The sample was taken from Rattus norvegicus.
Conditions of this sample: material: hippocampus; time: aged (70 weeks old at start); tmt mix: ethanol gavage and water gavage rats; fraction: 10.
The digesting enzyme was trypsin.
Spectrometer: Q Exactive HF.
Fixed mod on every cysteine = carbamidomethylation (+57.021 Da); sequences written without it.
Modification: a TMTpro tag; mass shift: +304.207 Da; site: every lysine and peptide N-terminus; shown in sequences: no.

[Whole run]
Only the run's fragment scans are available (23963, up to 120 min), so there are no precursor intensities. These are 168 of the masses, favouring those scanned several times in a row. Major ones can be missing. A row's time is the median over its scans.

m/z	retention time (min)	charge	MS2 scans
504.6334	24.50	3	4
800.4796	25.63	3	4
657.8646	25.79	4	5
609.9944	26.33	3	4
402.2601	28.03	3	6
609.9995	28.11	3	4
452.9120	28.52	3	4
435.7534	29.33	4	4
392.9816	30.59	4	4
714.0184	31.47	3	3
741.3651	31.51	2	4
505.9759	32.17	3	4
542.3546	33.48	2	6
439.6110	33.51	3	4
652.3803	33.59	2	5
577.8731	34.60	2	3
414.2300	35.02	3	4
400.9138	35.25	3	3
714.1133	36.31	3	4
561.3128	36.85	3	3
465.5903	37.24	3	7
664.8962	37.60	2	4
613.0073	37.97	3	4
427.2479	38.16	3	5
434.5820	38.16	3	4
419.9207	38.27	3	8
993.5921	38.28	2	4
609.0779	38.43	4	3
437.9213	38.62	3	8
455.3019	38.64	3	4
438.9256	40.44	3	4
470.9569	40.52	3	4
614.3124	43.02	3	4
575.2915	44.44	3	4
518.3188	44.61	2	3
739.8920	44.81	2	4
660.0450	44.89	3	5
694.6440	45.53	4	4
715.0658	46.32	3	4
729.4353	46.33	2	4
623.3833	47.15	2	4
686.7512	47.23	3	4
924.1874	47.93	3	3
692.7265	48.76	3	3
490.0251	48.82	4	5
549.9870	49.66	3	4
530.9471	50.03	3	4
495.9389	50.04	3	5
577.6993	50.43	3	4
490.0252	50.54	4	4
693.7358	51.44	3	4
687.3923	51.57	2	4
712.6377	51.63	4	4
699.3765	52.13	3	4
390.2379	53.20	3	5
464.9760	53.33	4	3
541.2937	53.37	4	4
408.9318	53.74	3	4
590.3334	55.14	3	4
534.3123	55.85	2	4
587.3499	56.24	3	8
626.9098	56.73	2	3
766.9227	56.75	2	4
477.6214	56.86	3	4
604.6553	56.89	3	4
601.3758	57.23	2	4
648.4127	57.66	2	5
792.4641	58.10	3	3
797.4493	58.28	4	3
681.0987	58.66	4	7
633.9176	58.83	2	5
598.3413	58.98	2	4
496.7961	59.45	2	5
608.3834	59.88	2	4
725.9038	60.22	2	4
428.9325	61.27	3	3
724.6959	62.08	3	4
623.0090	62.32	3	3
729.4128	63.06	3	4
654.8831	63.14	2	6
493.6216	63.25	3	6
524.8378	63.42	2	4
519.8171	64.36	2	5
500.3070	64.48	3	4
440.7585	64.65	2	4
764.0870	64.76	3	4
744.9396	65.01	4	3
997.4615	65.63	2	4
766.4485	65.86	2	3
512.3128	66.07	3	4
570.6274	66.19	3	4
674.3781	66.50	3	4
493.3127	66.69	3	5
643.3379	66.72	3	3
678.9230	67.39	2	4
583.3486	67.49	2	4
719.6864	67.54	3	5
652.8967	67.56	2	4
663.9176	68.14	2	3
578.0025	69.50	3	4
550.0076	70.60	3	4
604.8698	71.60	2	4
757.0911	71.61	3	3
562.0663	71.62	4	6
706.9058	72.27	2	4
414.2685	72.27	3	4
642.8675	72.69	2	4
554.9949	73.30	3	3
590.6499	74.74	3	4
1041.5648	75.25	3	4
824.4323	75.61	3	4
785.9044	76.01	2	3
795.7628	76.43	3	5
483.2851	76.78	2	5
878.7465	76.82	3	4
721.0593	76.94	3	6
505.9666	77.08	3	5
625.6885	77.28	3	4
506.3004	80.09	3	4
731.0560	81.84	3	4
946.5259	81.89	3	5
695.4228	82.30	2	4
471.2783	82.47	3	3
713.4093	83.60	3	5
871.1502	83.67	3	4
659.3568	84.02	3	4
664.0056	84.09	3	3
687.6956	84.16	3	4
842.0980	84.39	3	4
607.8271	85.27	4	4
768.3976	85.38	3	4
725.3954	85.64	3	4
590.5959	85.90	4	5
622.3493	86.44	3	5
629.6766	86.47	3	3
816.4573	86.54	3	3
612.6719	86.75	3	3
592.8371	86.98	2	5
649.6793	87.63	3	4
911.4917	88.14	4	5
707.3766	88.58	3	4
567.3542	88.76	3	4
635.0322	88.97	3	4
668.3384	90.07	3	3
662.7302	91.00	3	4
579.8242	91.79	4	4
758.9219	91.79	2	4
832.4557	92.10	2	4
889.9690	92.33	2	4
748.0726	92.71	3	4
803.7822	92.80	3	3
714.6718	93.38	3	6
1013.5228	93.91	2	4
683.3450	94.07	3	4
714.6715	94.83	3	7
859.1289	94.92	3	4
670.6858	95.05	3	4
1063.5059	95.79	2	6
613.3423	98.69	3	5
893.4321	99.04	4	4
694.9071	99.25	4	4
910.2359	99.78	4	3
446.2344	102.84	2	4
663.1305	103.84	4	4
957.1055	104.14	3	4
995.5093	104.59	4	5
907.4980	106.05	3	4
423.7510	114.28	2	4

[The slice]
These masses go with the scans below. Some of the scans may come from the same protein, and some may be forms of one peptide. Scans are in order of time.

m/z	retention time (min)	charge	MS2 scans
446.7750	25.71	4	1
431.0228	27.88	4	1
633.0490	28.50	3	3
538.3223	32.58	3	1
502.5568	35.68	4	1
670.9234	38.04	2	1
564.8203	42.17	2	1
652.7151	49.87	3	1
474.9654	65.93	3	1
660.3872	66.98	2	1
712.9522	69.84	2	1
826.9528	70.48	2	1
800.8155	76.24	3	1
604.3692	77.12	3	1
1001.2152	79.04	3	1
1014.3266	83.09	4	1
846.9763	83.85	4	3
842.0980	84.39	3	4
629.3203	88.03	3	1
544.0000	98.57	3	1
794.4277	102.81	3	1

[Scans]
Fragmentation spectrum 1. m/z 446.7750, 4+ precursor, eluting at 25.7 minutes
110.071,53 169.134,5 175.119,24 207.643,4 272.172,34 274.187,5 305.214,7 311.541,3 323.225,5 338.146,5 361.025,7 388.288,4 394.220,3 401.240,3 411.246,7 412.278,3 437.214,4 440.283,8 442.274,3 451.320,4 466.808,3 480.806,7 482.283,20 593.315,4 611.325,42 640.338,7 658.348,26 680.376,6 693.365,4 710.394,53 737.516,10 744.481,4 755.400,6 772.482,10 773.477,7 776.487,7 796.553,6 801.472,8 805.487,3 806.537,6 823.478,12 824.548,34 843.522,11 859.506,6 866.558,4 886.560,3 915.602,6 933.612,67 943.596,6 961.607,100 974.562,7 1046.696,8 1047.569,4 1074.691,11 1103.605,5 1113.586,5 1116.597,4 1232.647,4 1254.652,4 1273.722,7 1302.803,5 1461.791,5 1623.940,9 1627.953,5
Annotated peaks:
175.119: y1 +R
274.187: y2 +V
411.246: y3 +H
482.283: y4 +A
611.325: y5 +E
710.394: y6 +V
823.478: y7 +I
1047.569: y9 +SH
737.516: b1 +K
824.548: b2 +S
961.607: b3 +H
1074.691: b4 +I
1302.803: b6 +VE
805.487: b9++ +AHV
394.220: y3-NH3
593.315: y5-H2O
693.365: y6-NH3
806.537: b2-H2O
943.596: b3-H2O
796.553: a2
933.612: a3
1046.696: a4
442.274: parent-H2O++++
338.146: internal EAH
437.214: internal VEAH
110.071: immonium H
305.214: cleaved tag
Assignment: KSHIVEAHVR
ID confidence: 0.80
Close rivals: KSHLVEAHVR (prob. 0.15)

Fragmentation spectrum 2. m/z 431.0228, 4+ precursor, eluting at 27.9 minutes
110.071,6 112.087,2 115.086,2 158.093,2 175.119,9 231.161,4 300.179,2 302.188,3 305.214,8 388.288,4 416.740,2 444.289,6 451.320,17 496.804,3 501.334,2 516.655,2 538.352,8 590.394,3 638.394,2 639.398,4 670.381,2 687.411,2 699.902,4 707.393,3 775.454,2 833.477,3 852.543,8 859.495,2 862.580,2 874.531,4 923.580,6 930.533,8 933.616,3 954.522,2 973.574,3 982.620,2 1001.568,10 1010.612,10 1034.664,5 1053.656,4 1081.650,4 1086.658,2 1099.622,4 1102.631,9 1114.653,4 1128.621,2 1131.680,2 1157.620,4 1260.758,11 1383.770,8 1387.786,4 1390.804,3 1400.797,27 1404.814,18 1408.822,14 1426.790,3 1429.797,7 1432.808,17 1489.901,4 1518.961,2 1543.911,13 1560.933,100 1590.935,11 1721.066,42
Annotated peaks:
175.119: y1 +R
862.580: y5
933.616: y6 +A
1034.664: y7 +T
1260.758: y9 +PE
231.161: b1++ +R
687.411: b3 +PE
859.495: b5 +TA
930.533: b6 +A
1001.568: b7 +A
1114.653: b8 +L
158.093: y1-NH3
590.394: y2-NH3
670.381: b3-NH3
973.574: a7
1086.658: a8
1721.066: parent
112.087: immonium R-NH3
305.214: cleaved tag
Assignment: RPETAAALKR
ID confidence: 0.90

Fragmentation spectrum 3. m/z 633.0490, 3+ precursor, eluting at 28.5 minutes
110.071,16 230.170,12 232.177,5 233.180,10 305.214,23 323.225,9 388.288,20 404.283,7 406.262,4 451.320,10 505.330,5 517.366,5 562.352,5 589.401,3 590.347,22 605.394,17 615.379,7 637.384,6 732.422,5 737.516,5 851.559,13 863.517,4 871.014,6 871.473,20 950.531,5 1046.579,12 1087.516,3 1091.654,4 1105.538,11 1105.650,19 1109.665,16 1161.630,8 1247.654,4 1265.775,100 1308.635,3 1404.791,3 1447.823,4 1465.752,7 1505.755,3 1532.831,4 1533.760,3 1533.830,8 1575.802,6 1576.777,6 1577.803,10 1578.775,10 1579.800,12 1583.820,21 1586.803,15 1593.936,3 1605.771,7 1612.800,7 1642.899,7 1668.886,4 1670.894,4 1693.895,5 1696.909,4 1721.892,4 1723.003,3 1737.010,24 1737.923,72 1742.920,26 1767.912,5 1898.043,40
Annotated peaks:
451.320: y1 +K
637.384: y3 +GE
1046.579: y7
737.516: b1 +K
851.559: b3 +GG
562.352: y2-H2O
305.214: cleaved tag
Assignment: KGGPPSQGEK
ID confidence: 0.90

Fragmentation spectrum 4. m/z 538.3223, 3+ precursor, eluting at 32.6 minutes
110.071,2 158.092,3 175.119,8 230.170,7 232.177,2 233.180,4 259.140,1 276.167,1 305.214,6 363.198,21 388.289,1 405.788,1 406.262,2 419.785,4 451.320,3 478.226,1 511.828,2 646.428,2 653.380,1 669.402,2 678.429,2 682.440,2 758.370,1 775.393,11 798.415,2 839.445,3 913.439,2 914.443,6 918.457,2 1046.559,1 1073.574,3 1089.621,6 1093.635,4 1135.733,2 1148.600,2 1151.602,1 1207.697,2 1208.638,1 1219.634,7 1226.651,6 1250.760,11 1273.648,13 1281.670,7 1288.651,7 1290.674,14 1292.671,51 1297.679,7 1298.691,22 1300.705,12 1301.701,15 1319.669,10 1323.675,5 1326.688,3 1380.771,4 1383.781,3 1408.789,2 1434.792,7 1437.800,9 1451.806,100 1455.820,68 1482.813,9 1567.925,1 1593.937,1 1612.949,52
Annotated peaks:
175.119: y1 +R
276.167: y2 +T
363.198: y3 +S
478.226: y4 +D
775.393: y7 +PSL
1207.697: y8 +K
406.262: b1 +T
419.785: b2++ +K
511.828: b4++ +PS
1135.733: b5 +L
1250.760: b6 +D
669.402: b7++ +S
158.092: y1-NH3
259.140: y2-NH3
758.370: y7-NH3
1612.949: parent
305.214: cleaved tag
Assignment: TKPSLDSTR
ID confidence: 0.90

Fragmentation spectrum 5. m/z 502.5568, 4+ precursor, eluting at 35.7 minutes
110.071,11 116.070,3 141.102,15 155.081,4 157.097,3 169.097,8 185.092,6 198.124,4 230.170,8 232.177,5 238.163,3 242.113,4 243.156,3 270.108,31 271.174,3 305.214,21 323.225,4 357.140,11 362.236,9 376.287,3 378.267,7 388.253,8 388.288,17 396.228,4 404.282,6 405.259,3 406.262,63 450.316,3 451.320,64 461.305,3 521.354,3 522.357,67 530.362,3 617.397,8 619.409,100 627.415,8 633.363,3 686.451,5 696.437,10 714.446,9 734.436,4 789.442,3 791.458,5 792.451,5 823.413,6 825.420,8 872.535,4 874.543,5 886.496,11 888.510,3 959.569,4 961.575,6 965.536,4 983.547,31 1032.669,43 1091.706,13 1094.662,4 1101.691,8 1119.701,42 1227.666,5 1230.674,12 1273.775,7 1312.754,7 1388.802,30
Annotated peaks:
451.320: y1 +K
522.357: y2 +A
619.409: y3 +P
734.436: y4 +D
791.458: y5 +G
888.510: y6 +P
406.262: b1 +T
1032.669: b4 +PPK
1119.701: b5 +S
1273.775: b7 +PG
1388.802: b8 +D
1101.691: b5-H2O
378.267: a1
1091.706: a5
141.102: internal PA-CO
155.081: internal PG
157.097: internal SP-CO
169.097: internal PA
185.092: internal SP
242.113: internal SPG
270.108: internal PGD
357.140: internal SPGD
530.362: internal PK
617.397: internal PKS
627.415: internal PPK
714.446: internal PPKS
886.496: internal PKSPGD
305.214: cleaved tag
Assignment: TPPKSPGDPAK
ID confidence: 0.99

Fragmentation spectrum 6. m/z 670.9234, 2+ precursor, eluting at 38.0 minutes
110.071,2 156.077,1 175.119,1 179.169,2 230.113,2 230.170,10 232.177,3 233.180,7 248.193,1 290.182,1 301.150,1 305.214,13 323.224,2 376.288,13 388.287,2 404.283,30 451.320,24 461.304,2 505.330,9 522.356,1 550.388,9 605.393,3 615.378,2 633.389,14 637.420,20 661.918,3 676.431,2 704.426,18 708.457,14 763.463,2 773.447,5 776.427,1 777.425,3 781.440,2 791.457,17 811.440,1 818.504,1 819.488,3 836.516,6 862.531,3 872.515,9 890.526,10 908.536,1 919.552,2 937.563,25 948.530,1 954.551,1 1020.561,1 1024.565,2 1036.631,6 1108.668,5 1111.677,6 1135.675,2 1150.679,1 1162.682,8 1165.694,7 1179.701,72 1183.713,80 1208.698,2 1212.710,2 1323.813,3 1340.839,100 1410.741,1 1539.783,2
Annotated peaks:
451.320: y1 +K
550.388: y2 +V
637.420: y3 +S
708.457: y4 +A
836.516: y5 +Q
937.563: y6 +T
404.283: b1 +V
505.330: b2 +T
633.389: b3 +Q
704.426: b4 +A
791.457: b5 +S
890.526: b6 +V
818.504: y5-H2O
819.488: y5-NH3
919.552: y6-H2O
615.378: b3-H2O
773.447: b5-H2O
872.515: b6-H2O
376.288: a1
605.393: a3
676.431: a4
763.463: a5
862.531: a6
661.918: parent-H2O++
1340.839: parent
301.150: internal TQA
305.214: cleaved tag
Assignment: VTQASVK
ID confidence: 0.99

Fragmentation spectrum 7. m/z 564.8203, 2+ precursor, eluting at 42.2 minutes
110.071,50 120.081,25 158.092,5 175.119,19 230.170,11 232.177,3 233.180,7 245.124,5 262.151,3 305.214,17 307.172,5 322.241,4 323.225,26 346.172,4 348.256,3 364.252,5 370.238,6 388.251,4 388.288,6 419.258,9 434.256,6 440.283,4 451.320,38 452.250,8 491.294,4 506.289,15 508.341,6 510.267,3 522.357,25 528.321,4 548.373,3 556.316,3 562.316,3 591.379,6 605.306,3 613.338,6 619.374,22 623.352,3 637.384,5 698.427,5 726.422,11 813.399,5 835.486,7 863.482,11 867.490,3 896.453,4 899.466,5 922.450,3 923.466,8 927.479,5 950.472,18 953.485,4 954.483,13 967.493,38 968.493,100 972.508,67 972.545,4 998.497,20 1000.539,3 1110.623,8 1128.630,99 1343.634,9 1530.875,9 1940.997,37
Annotated peaks:
175.119: y1 +R
262.151: y2 +S
510.267: y4 +FT
623.352: y5 +L
506.289: b2 +SN
619.374: b3 +L
867.490: b5 +FT
158.092: y1-NH3
245.124: y2-NH3
346.172: y3-NH3
364.252: a1
591.379: a3
1128.630: parent
120.081: immonium F
305.214: cleaved tag
Assignment: SNLFTSR
ID confidence: 0.55
Close rivals: SNIFTSR (prob. 0.30)

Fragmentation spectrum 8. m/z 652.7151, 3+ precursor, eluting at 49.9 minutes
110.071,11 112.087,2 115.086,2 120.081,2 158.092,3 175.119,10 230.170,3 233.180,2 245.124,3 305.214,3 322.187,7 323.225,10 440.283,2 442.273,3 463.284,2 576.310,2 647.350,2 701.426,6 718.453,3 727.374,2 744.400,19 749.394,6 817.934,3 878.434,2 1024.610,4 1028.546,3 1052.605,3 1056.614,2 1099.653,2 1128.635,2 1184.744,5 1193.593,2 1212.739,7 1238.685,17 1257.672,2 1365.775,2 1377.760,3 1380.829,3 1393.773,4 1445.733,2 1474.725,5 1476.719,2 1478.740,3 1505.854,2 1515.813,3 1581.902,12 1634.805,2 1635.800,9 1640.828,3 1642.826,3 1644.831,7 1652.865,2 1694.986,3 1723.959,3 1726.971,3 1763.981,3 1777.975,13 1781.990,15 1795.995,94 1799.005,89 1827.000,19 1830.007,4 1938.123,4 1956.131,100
Annotated peaks:
175.119: y1 +R
576.310: y6
647.350: y7 +A
744.400: y8 +P
1028.546: y11 +NGL
1238.685: y13 +PL
463.284: b2 +AS
718.453: b4 +VR
1099.653: b8
1212.739: b9 +L
1380.829: b11 +PA
1581.902: b14 +SGG
1694.986: b15 +L
158.092: y1-NH3
245.124: y2-NH3
727.374: y8-NH3
1377.760: y14-NH3
701.426: b4-NH3
1184.744: a9
1956.131: parent
112.087: immonium R-NH3
305.214: cleaved tag
Assignment: ASVRPLNGLPASGGLSR
ID confidence: 0.99

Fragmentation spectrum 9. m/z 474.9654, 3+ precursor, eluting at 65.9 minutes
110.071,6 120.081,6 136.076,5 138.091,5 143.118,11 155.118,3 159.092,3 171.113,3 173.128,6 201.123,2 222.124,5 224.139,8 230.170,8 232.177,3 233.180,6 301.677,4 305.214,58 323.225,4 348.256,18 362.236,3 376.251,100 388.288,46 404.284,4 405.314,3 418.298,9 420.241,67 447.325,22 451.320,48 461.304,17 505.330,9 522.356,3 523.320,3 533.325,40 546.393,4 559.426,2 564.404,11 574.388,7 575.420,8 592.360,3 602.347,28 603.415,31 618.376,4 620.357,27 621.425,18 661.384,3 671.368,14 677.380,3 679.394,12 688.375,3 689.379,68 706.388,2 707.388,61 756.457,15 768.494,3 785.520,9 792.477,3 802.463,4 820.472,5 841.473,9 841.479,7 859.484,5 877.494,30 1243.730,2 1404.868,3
Annotated peaks:
451.320: y1 +K
420.241: b1 +D
533.325: b2 +L
661.384: b3 +Q
756.457: b4-H2O
505.330: a2
305.214: cleaved tag
Assignment: DLQITPK
ID confidence: 0.50

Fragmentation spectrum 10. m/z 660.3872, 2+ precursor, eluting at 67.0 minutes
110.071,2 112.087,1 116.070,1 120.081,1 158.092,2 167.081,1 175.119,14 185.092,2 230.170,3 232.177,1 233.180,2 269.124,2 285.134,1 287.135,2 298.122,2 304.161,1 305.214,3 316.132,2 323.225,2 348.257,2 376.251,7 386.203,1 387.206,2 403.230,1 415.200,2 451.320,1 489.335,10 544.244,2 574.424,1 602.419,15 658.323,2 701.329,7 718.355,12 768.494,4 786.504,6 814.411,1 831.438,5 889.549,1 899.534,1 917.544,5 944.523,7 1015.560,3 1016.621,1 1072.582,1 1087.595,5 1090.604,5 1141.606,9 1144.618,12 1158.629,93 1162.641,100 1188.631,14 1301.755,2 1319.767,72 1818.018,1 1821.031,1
Annotated peaks:
175.119: y1 +R
304.161: y2 +E
403.230: y3 +V
718.355: y6 +PSM
831.438: y7 +L
944.523: y8 +L
376.251: b1 +A
489.335: b2 +L
602.419: b3 +L
786.504: b5 +PS
917.544: b6 +M
1016.621: b7 +V
158.092: y1-NH3
287.135: y2-NH3
386.203: y3-NH3
701.329: y6-NH3
814.411: y7-NH3
768.494: b5-H2O
899.534: b6-H2O
348.257: a1
574.424: a3
889.549: a6
1319.767: parent
298.122: internal PSM-H2O
316.132: internal PSM
415.200: internal PSMV
544.244: internal PSMVE
112.087: immonium R-NH3
305.214: cleaved tag
Assignment: ALLPSMVER
ID confidence: 0.99

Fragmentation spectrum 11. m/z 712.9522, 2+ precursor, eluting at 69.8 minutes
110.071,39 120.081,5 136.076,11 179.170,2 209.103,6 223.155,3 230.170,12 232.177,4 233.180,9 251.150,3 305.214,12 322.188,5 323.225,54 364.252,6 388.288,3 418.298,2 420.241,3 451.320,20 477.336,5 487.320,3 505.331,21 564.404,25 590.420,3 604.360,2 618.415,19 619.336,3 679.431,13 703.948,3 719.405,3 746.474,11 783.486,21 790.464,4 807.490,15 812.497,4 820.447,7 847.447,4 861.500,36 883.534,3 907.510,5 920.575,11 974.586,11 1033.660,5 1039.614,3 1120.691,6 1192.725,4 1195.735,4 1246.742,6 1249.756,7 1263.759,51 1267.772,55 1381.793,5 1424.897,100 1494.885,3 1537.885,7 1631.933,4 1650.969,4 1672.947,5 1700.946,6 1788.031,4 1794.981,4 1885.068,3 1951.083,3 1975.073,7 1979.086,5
Annotated peaks:
451.320: y1 +K
564.404: y2 +L
679.431: y3 +D
807.490: y4 +Q
920.575: y5 +I
1033.660: y6 +I
505.331: b2 +SI
618.415: b3 +I
746.474: b4 +Q
861.500: b5 +D
974.586: b6 +L
790.464: y4-NH3
487.320: b2-H2O
364.252: a1
477.336: a2
590.420: a3
703.948: parent-H2O++
1424.897: parent
305.214: cleaved tag
Assignment: SIIQDLK
ID confidence: 0.60
Close rivals: SLLQDLK (prob. 0.40)

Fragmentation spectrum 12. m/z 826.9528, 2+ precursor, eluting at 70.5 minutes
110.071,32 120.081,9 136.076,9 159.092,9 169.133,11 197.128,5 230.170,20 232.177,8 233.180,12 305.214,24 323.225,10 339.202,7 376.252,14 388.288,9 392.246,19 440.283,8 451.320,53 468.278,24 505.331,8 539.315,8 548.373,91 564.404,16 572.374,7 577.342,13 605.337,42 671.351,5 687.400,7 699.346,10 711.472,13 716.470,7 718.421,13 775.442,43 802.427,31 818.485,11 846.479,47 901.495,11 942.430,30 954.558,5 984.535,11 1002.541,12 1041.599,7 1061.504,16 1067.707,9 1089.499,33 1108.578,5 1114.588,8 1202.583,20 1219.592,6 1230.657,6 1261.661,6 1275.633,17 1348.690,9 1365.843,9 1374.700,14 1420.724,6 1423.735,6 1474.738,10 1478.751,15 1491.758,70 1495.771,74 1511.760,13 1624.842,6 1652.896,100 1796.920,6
Annotated peaks:
451.320: y1 +K
564.404: y2 +L
711.472: y3 +F
954.558: y5 +EN
1114.588: y6 +C
1261.661: y7 +F
392.246: b1 +S
539.315: b2 +F
699.346: b3 +C
942.430: b5 +EN
1089.499: b6 +F
1202.583: b7 +L
671.351: a3
1061.504: a6
1652.896: parent
120.081: immonium F
305.214: cleaved tag
Assignment: SFCENFLK
ID confidence: 0.99

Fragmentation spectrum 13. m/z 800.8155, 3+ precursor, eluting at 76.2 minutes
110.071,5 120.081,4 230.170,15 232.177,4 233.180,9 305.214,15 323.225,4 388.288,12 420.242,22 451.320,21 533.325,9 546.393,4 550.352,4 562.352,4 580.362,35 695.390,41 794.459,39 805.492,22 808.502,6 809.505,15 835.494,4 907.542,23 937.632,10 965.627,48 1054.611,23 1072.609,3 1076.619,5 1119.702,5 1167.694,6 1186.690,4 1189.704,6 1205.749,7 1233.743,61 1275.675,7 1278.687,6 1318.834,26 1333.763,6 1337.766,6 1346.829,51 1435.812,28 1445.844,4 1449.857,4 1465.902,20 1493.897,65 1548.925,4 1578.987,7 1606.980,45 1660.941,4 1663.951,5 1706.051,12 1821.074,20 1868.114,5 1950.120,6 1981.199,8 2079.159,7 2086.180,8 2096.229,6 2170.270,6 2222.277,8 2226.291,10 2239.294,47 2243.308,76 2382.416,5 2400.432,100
Annotated peaks:
451.320: y1 +K
580.362: y2 +E
695.390: y3 +D
794.459: y4 +V
907.542: y5 +L
1054.611: y6 +F
1167.694: y7 +I
1435.812: y10 +PGN
1868.114: y11 +K
1981.199: y12 +L
420.242: b1 +D
533.325: b2 +L
965.627: b3 +K
1119.702: b5 +PG
1233.743: b6 +N
1346.829: b7 +I
1493.897: b8 +F
1606.980: b9 +L
1706.051: b10 +V
1821.074: b11 +D
1950.120: b12 +E
562.352: y2-H2O
937.632: a3
1205.749: a6
1318.834: a7
1465.902: a8
1578.987: a9
2400.432: parent
546.393: internal LK
120.081: immonium F
305.214: cleaved tag
Assignment: DLKPGNIFLVDEK
ID confidence: 0.99

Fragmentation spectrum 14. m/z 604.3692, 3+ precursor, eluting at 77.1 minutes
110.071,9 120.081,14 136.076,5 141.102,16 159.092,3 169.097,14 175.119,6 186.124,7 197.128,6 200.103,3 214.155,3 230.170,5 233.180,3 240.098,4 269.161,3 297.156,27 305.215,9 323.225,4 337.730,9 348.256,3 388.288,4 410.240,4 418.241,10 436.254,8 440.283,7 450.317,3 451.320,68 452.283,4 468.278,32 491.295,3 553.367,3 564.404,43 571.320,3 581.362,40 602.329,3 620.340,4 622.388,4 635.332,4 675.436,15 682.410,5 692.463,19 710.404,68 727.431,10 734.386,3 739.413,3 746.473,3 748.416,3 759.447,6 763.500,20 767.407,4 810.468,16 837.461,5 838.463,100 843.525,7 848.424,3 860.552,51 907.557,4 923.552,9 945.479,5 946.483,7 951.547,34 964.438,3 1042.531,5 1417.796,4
Annotated peaks:
451.320: y1 +K
564.404: y2 +L
692.463: y3 +Q
763.500: y4 +A
860.552: y5 +P
468.278: b1 +Y
581.362: b2 +L
710.404: b3 +E
838.463: b4 +Q
951.547: b5 +L
675.436: y3-NH3
746.473: y4-NH3
843.525: y5-NH3
440.283: a1
553.367: a2
682.410: a3
810.468: a4
923.552: a5
141.102: internal PA-CO
169.097: internal PA
200.103: internal AQ
297.156: internal PAQ
410.240: internal QLPA
136.076: immonium Y
305.215: cleaved tag
Assignment: YLEQLPAQLK
ID confidence: 0.99

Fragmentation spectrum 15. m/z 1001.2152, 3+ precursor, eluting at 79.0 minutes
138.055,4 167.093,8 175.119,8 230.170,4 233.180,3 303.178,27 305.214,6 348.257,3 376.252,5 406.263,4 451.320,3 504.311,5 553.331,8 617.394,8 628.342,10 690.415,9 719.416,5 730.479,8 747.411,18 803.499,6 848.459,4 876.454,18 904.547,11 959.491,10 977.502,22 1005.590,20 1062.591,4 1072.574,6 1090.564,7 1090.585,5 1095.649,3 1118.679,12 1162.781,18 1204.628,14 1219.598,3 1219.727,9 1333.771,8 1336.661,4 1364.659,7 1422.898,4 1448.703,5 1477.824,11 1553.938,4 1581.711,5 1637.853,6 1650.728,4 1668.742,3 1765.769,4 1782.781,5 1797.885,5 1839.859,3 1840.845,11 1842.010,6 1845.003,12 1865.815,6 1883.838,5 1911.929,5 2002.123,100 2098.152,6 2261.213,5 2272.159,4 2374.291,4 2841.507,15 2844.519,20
Annotated peaks:
175.119: y1 +R
303.178: y2 +Q
628.342: y5 +PLD
1090.564: y9
1219.598: y10 +E
1448.703: y12 +TQ
1839.859: y15 +PYM
2272.159: y16 +K
376.252: b1 +A
504.311: b2 +Q
617.394: b3 +L
730.479: b4 +I
1162.781: b5 +K
1422.898: b7 +PY
1553.938: b8 +M
2098.152: b13
2261.213: b14 +Y
2374.291: b15 +L
348.257: a1
305.214: cleaved tag
Assignment: AQLIKPYMTQEGEYLPLDQR
ID confidence: 0.99

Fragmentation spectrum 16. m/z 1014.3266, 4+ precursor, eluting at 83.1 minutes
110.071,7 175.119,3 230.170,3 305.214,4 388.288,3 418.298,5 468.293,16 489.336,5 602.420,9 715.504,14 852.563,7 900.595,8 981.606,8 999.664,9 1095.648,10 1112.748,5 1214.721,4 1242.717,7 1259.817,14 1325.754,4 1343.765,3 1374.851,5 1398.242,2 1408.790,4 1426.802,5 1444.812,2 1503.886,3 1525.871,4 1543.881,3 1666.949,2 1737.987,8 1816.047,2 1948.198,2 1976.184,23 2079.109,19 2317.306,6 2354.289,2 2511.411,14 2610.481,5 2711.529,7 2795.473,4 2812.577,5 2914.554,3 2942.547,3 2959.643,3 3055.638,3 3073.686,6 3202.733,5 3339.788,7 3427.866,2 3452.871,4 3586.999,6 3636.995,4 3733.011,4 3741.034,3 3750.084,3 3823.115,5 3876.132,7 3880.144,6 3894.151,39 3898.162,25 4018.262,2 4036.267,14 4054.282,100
Annotated peaks:
175.119: y1 +R
468.293: y4 +PPV
900.595: y5 +K
999.664: y6 +V
1112.748: y7 +I
1259.817: y8 +F
1374.851: y9 +D
1503.886: y10 +E
1666.949: y11 +Y
1737.987: y12 +A
2079.109: y15 +PED
2511.411: y16 +K
2610.481: y17 +V
2711.529: y18 +T
2812.577: y19 +T
2959.643: y20 +F
3073.686: y21 +N
3202.733: y22 +E
3339.788: y23 +H
3452.871: y24 +L
3636.995: y26 +AI
418.298: b1 +I
489.336: b2 +A
602.420: b3 +I
715.504: b4 +L
852.563: b5 +H
981.606: b6 +E
1095.648: b7 +N
1242.717: b8 +F
1343.765: b9 +T
1444.812: b10 +T
1543.881: b11 +V
1976.184: b12 +K
2317.306: b15 +PED
2795.473: b19
1398.242: b19++
2942.547: b20 +F
3055.638: b21 +I
3586.999: b23 +VK
3880.144: b26 +PPV
1325.754: b9-H2O
1426.802: b10-H2O
1525.871: b11-H2O
1214.721: a8
1948.198: a12
2914.554: a20
4054.282: parent
110.071: immonium H
305.214: cleaved tag
Assignment: IAILHENFTTVKPEDAYEDFIVKPPVR
ID confidence: 0.99

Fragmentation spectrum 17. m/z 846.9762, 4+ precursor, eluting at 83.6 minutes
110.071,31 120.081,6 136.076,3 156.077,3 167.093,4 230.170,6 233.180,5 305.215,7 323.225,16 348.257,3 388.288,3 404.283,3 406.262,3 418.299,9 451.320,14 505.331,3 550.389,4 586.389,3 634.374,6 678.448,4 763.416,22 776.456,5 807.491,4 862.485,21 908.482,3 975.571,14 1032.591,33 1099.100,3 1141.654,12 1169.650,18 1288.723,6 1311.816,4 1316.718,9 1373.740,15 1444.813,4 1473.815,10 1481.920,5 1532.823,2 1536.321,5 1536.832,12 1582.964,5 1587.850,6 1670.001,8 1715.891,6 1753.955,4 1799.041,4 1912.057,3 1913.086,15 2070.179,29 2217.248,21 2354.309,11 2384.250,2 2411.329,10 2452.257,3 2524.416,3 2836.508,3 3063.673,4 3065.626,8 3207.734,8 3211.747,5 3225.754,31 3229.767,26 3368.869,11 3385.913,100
Annotated peaks: none
Assignment: unknown

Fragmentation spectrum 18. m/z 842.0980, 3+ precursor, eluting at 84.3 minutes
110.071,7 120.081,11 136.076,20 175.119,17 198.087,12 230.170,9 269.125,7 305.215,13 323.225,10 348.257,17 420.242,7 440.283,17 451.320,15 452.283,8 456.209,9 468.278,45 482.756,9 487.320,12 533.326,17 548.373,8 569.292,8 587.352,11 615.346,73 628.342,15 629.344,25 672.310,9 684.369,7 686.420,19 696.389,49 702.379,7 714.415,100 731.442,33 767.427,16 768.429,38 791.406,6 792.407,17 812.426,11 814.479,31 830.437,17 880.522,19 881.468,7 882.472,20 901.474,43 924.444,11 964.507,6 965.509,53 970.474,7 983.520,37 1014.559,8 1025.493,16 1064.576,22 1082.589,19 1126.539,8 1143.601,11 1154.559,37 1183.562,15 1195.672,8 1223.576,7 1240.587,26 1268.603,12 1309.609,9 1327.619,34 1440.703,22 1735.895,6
Annotated peaks:
175.119: y1 +R
672.310: y5
970.474: y8 +NAI
1154.559: y10 +PS
1268.603: y11 +N
452.283: b1 +F
615.346: b2 +Y
702.379: b3 +S
830.437: b4 +Q
901.474: b5 +A
1014.559: b6 +I
1143.601: b7 +E
684.369: b3-H2O
587.352: a2
120.081: immonium F
136.076: immonium Y
305.215: cleaved tag
Assignment: FYSQAIELNPSNAIYYGNR
ID confidence: 0.99

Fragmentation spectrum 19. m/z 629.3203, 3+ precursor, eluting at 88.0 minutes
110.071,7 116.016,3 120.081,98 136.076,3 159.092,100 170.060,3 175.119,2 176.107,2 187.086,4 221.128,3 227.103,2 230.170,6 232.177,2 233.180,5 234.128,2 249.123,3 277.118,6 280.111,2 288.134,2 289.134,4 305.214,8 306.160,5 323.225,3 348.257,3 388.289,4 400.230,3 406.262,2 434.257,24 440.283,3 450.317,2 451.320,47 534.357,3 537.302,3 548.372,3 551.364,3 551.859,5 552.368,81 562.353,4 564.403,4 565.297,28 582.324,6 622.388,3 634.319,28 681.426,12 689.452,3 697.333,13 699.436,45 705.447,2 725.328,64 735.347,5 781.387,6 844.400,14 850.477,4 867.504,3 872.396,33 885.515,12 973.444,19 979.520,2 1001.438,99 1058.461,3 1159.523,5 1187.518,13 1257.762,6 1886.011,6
Annotated peaks:
451.320: y1 +K
552.368: y2 +T
699.436: y3 +F
885.515: y4 +W
434.257: b1 +E
565.297: b2 +M
725.328: b3 +C
872.396: b4 +F
1001.438: b5 +E
1187.518: b6 +W
534.357: y2-H2O
681.426: y3-H2O
867.504: y4-H2O
406.262: a1
537.302: a2
697.333: a3
844.400: a4
973.444: a5
1159.523: a6
221.128: internal FT-CO
249.123: internal FT
277.118: internal FE
120.081: immonium F
159.092: immonium W
305.214: cleaved tag
Assignment: EMCFEWFTK
ID confidence: 0.99

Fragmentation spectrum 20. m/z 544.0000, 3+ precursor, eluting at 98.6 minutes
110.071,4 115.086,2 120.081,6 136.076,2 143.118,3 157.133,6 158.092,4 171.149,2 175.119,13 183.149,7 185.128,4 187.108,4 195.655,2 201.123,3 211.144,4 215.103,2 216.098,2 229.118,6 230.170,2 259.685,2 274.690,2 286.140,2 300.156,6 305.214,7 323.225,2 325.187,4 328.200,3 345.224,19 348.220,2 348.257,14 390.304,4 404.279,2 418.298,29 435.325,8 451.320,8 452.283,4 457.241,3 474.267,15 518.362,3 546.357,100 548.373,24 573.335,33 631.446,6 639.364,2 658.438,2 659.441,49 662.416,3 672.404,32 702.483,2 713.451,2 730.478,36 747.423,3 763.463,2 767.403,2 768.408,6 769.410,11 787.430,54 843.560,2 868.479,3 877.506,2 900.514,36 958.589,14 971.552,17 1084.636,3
Annotated peaks:
175.119: y1 +R
345.224: y3 +GI
474.267: y4 +E
573.335: y5 +V
672.404: y6 +V
787.430: y7 +D
900.514: y8 +L
971.552: y9 +A
1084.636: y10 +I
418.298: b1 +L
546.357: b2 +Q
659.441: b3 +I
730.478: b4 +A
843.560: b5 +L
958.589: b6 +D
158.092: y1-NH3
328.200: y3-NH3
457.241: y4-NH3
713.451: b4-NH3
390.304: a1
518.362: a2
631.446: a3
702.483: a4
157.133: internal IA-CO
185.128: internal IA
187.108: internal DV-CO
201.123: internal LD-CO
215.103: internal DV
229.118: internal LD
286.140: internal VEG
300.156: internal ALD
305.214: cleaved tag
Assignment: LQIALDVVEGIR
ID confidence: 0.99

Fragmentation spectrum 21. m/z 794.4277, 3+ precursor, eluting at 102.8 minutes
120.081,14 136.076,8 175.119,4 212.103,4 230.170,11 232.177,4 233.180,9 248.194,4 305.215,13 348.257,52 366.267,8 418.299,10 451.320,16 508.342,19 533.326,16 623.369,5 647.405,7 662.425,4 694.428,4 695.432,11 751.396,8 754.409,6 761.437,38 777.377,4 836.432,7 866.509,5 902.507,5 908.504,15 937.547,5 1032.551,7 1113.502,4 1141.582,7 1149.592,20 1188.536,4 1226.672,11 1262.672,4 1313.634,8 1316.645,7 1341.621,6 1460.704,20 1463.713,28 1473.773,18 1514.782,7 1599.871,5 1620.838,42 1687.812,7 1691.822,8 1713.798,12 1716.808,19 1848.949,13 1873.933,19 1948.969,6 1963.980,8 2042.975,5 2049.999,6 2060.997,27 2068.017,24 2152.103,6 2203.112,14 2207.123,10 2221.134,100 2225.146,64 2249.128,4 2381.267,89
Annotated peaks: none
Assignment: unidentified

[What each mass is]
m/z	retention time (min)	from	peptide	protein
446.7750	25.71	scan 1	KSHIVEAHVR (I or L uncertain)	Kcnj4 (or a close relative)
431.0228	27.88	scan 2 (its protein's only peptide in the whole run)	RPETAAALKR	Mrps6 (rests on one peptide)
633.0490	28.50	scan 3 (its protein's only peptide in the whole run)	KGGPPSQGEK	Rrs1 (rests on one peptide)
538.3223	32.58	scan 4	TKPSLDSTR	Agap1
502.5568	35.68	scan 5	TPPKSPGDPAK	Tppp
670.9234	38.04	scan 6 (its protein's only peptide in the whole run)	VTQASVK	Tub (rests on one peptide)
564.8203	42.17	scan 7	SNLFTSR (I or L uncertain)	Agap1
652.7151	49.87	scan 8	ASVRPLNGLPASGGLSR	RCG57798, isoform CRA_a (A6JHL9)
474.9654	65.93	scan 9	DLQITPK (only a guess)	Dstyk, if the peptide is right
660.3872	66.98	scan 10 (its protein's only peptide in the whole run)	ALLPSMVER	Dhrs7b (rests on one peptide)
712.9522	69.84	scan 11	SIIQDLK (I or L uncertain)	Usp24
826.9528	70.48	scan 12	SFCENFLK	Usp24
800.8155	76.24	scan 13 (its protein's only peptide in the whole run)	DLKPGNIFLVDEK	Eif2ak2 (rests on one peptide)
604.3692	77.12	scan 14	YLEQLPAQLK	Gstm5
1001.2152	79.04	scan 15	AQLIKPYMTQEGEYLPLDQR	Kcnj4
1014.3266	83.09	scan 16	IAILHENFTTVKPEDAYEDFIVKPPVR	Dync1li2
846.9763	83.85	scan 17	unknown	-
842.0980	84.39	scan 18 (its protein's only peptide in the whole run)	FYSQAIELNPSNAIYYGNR	Ppp5c (rests on one peptide)
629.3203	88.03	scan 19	EMCFEWFTK	Usp24
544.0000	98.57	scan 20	LQIALDVVEGIR	Dstyk
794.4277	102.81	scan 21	unknown	-

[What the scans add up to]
- Scans 1 and 15: 2 peptides of Inward rectifier potassium channel 4 (Kcnj4, P52190). These scans cover residues 211-240 of its 446 residues. 1 of the peptides could also come from a close relative.
- Scans 4 and 7: 2 peptides of ArfGAP with GTPase domain, ankyrin repeat and PH domain 1 (Agap1, A0A8I6AWZ3). These scans cover residues 808-814 and 1190-1198 of its 1350 residues.
- Scans 11, 12 and 19: 3 peptides of ubiquitinyl hydrolase 1 (Usp24, A0A8I6A2B7). These scans cover residues 674-680, 767-775 and 1217-1224 of its 2637 residues.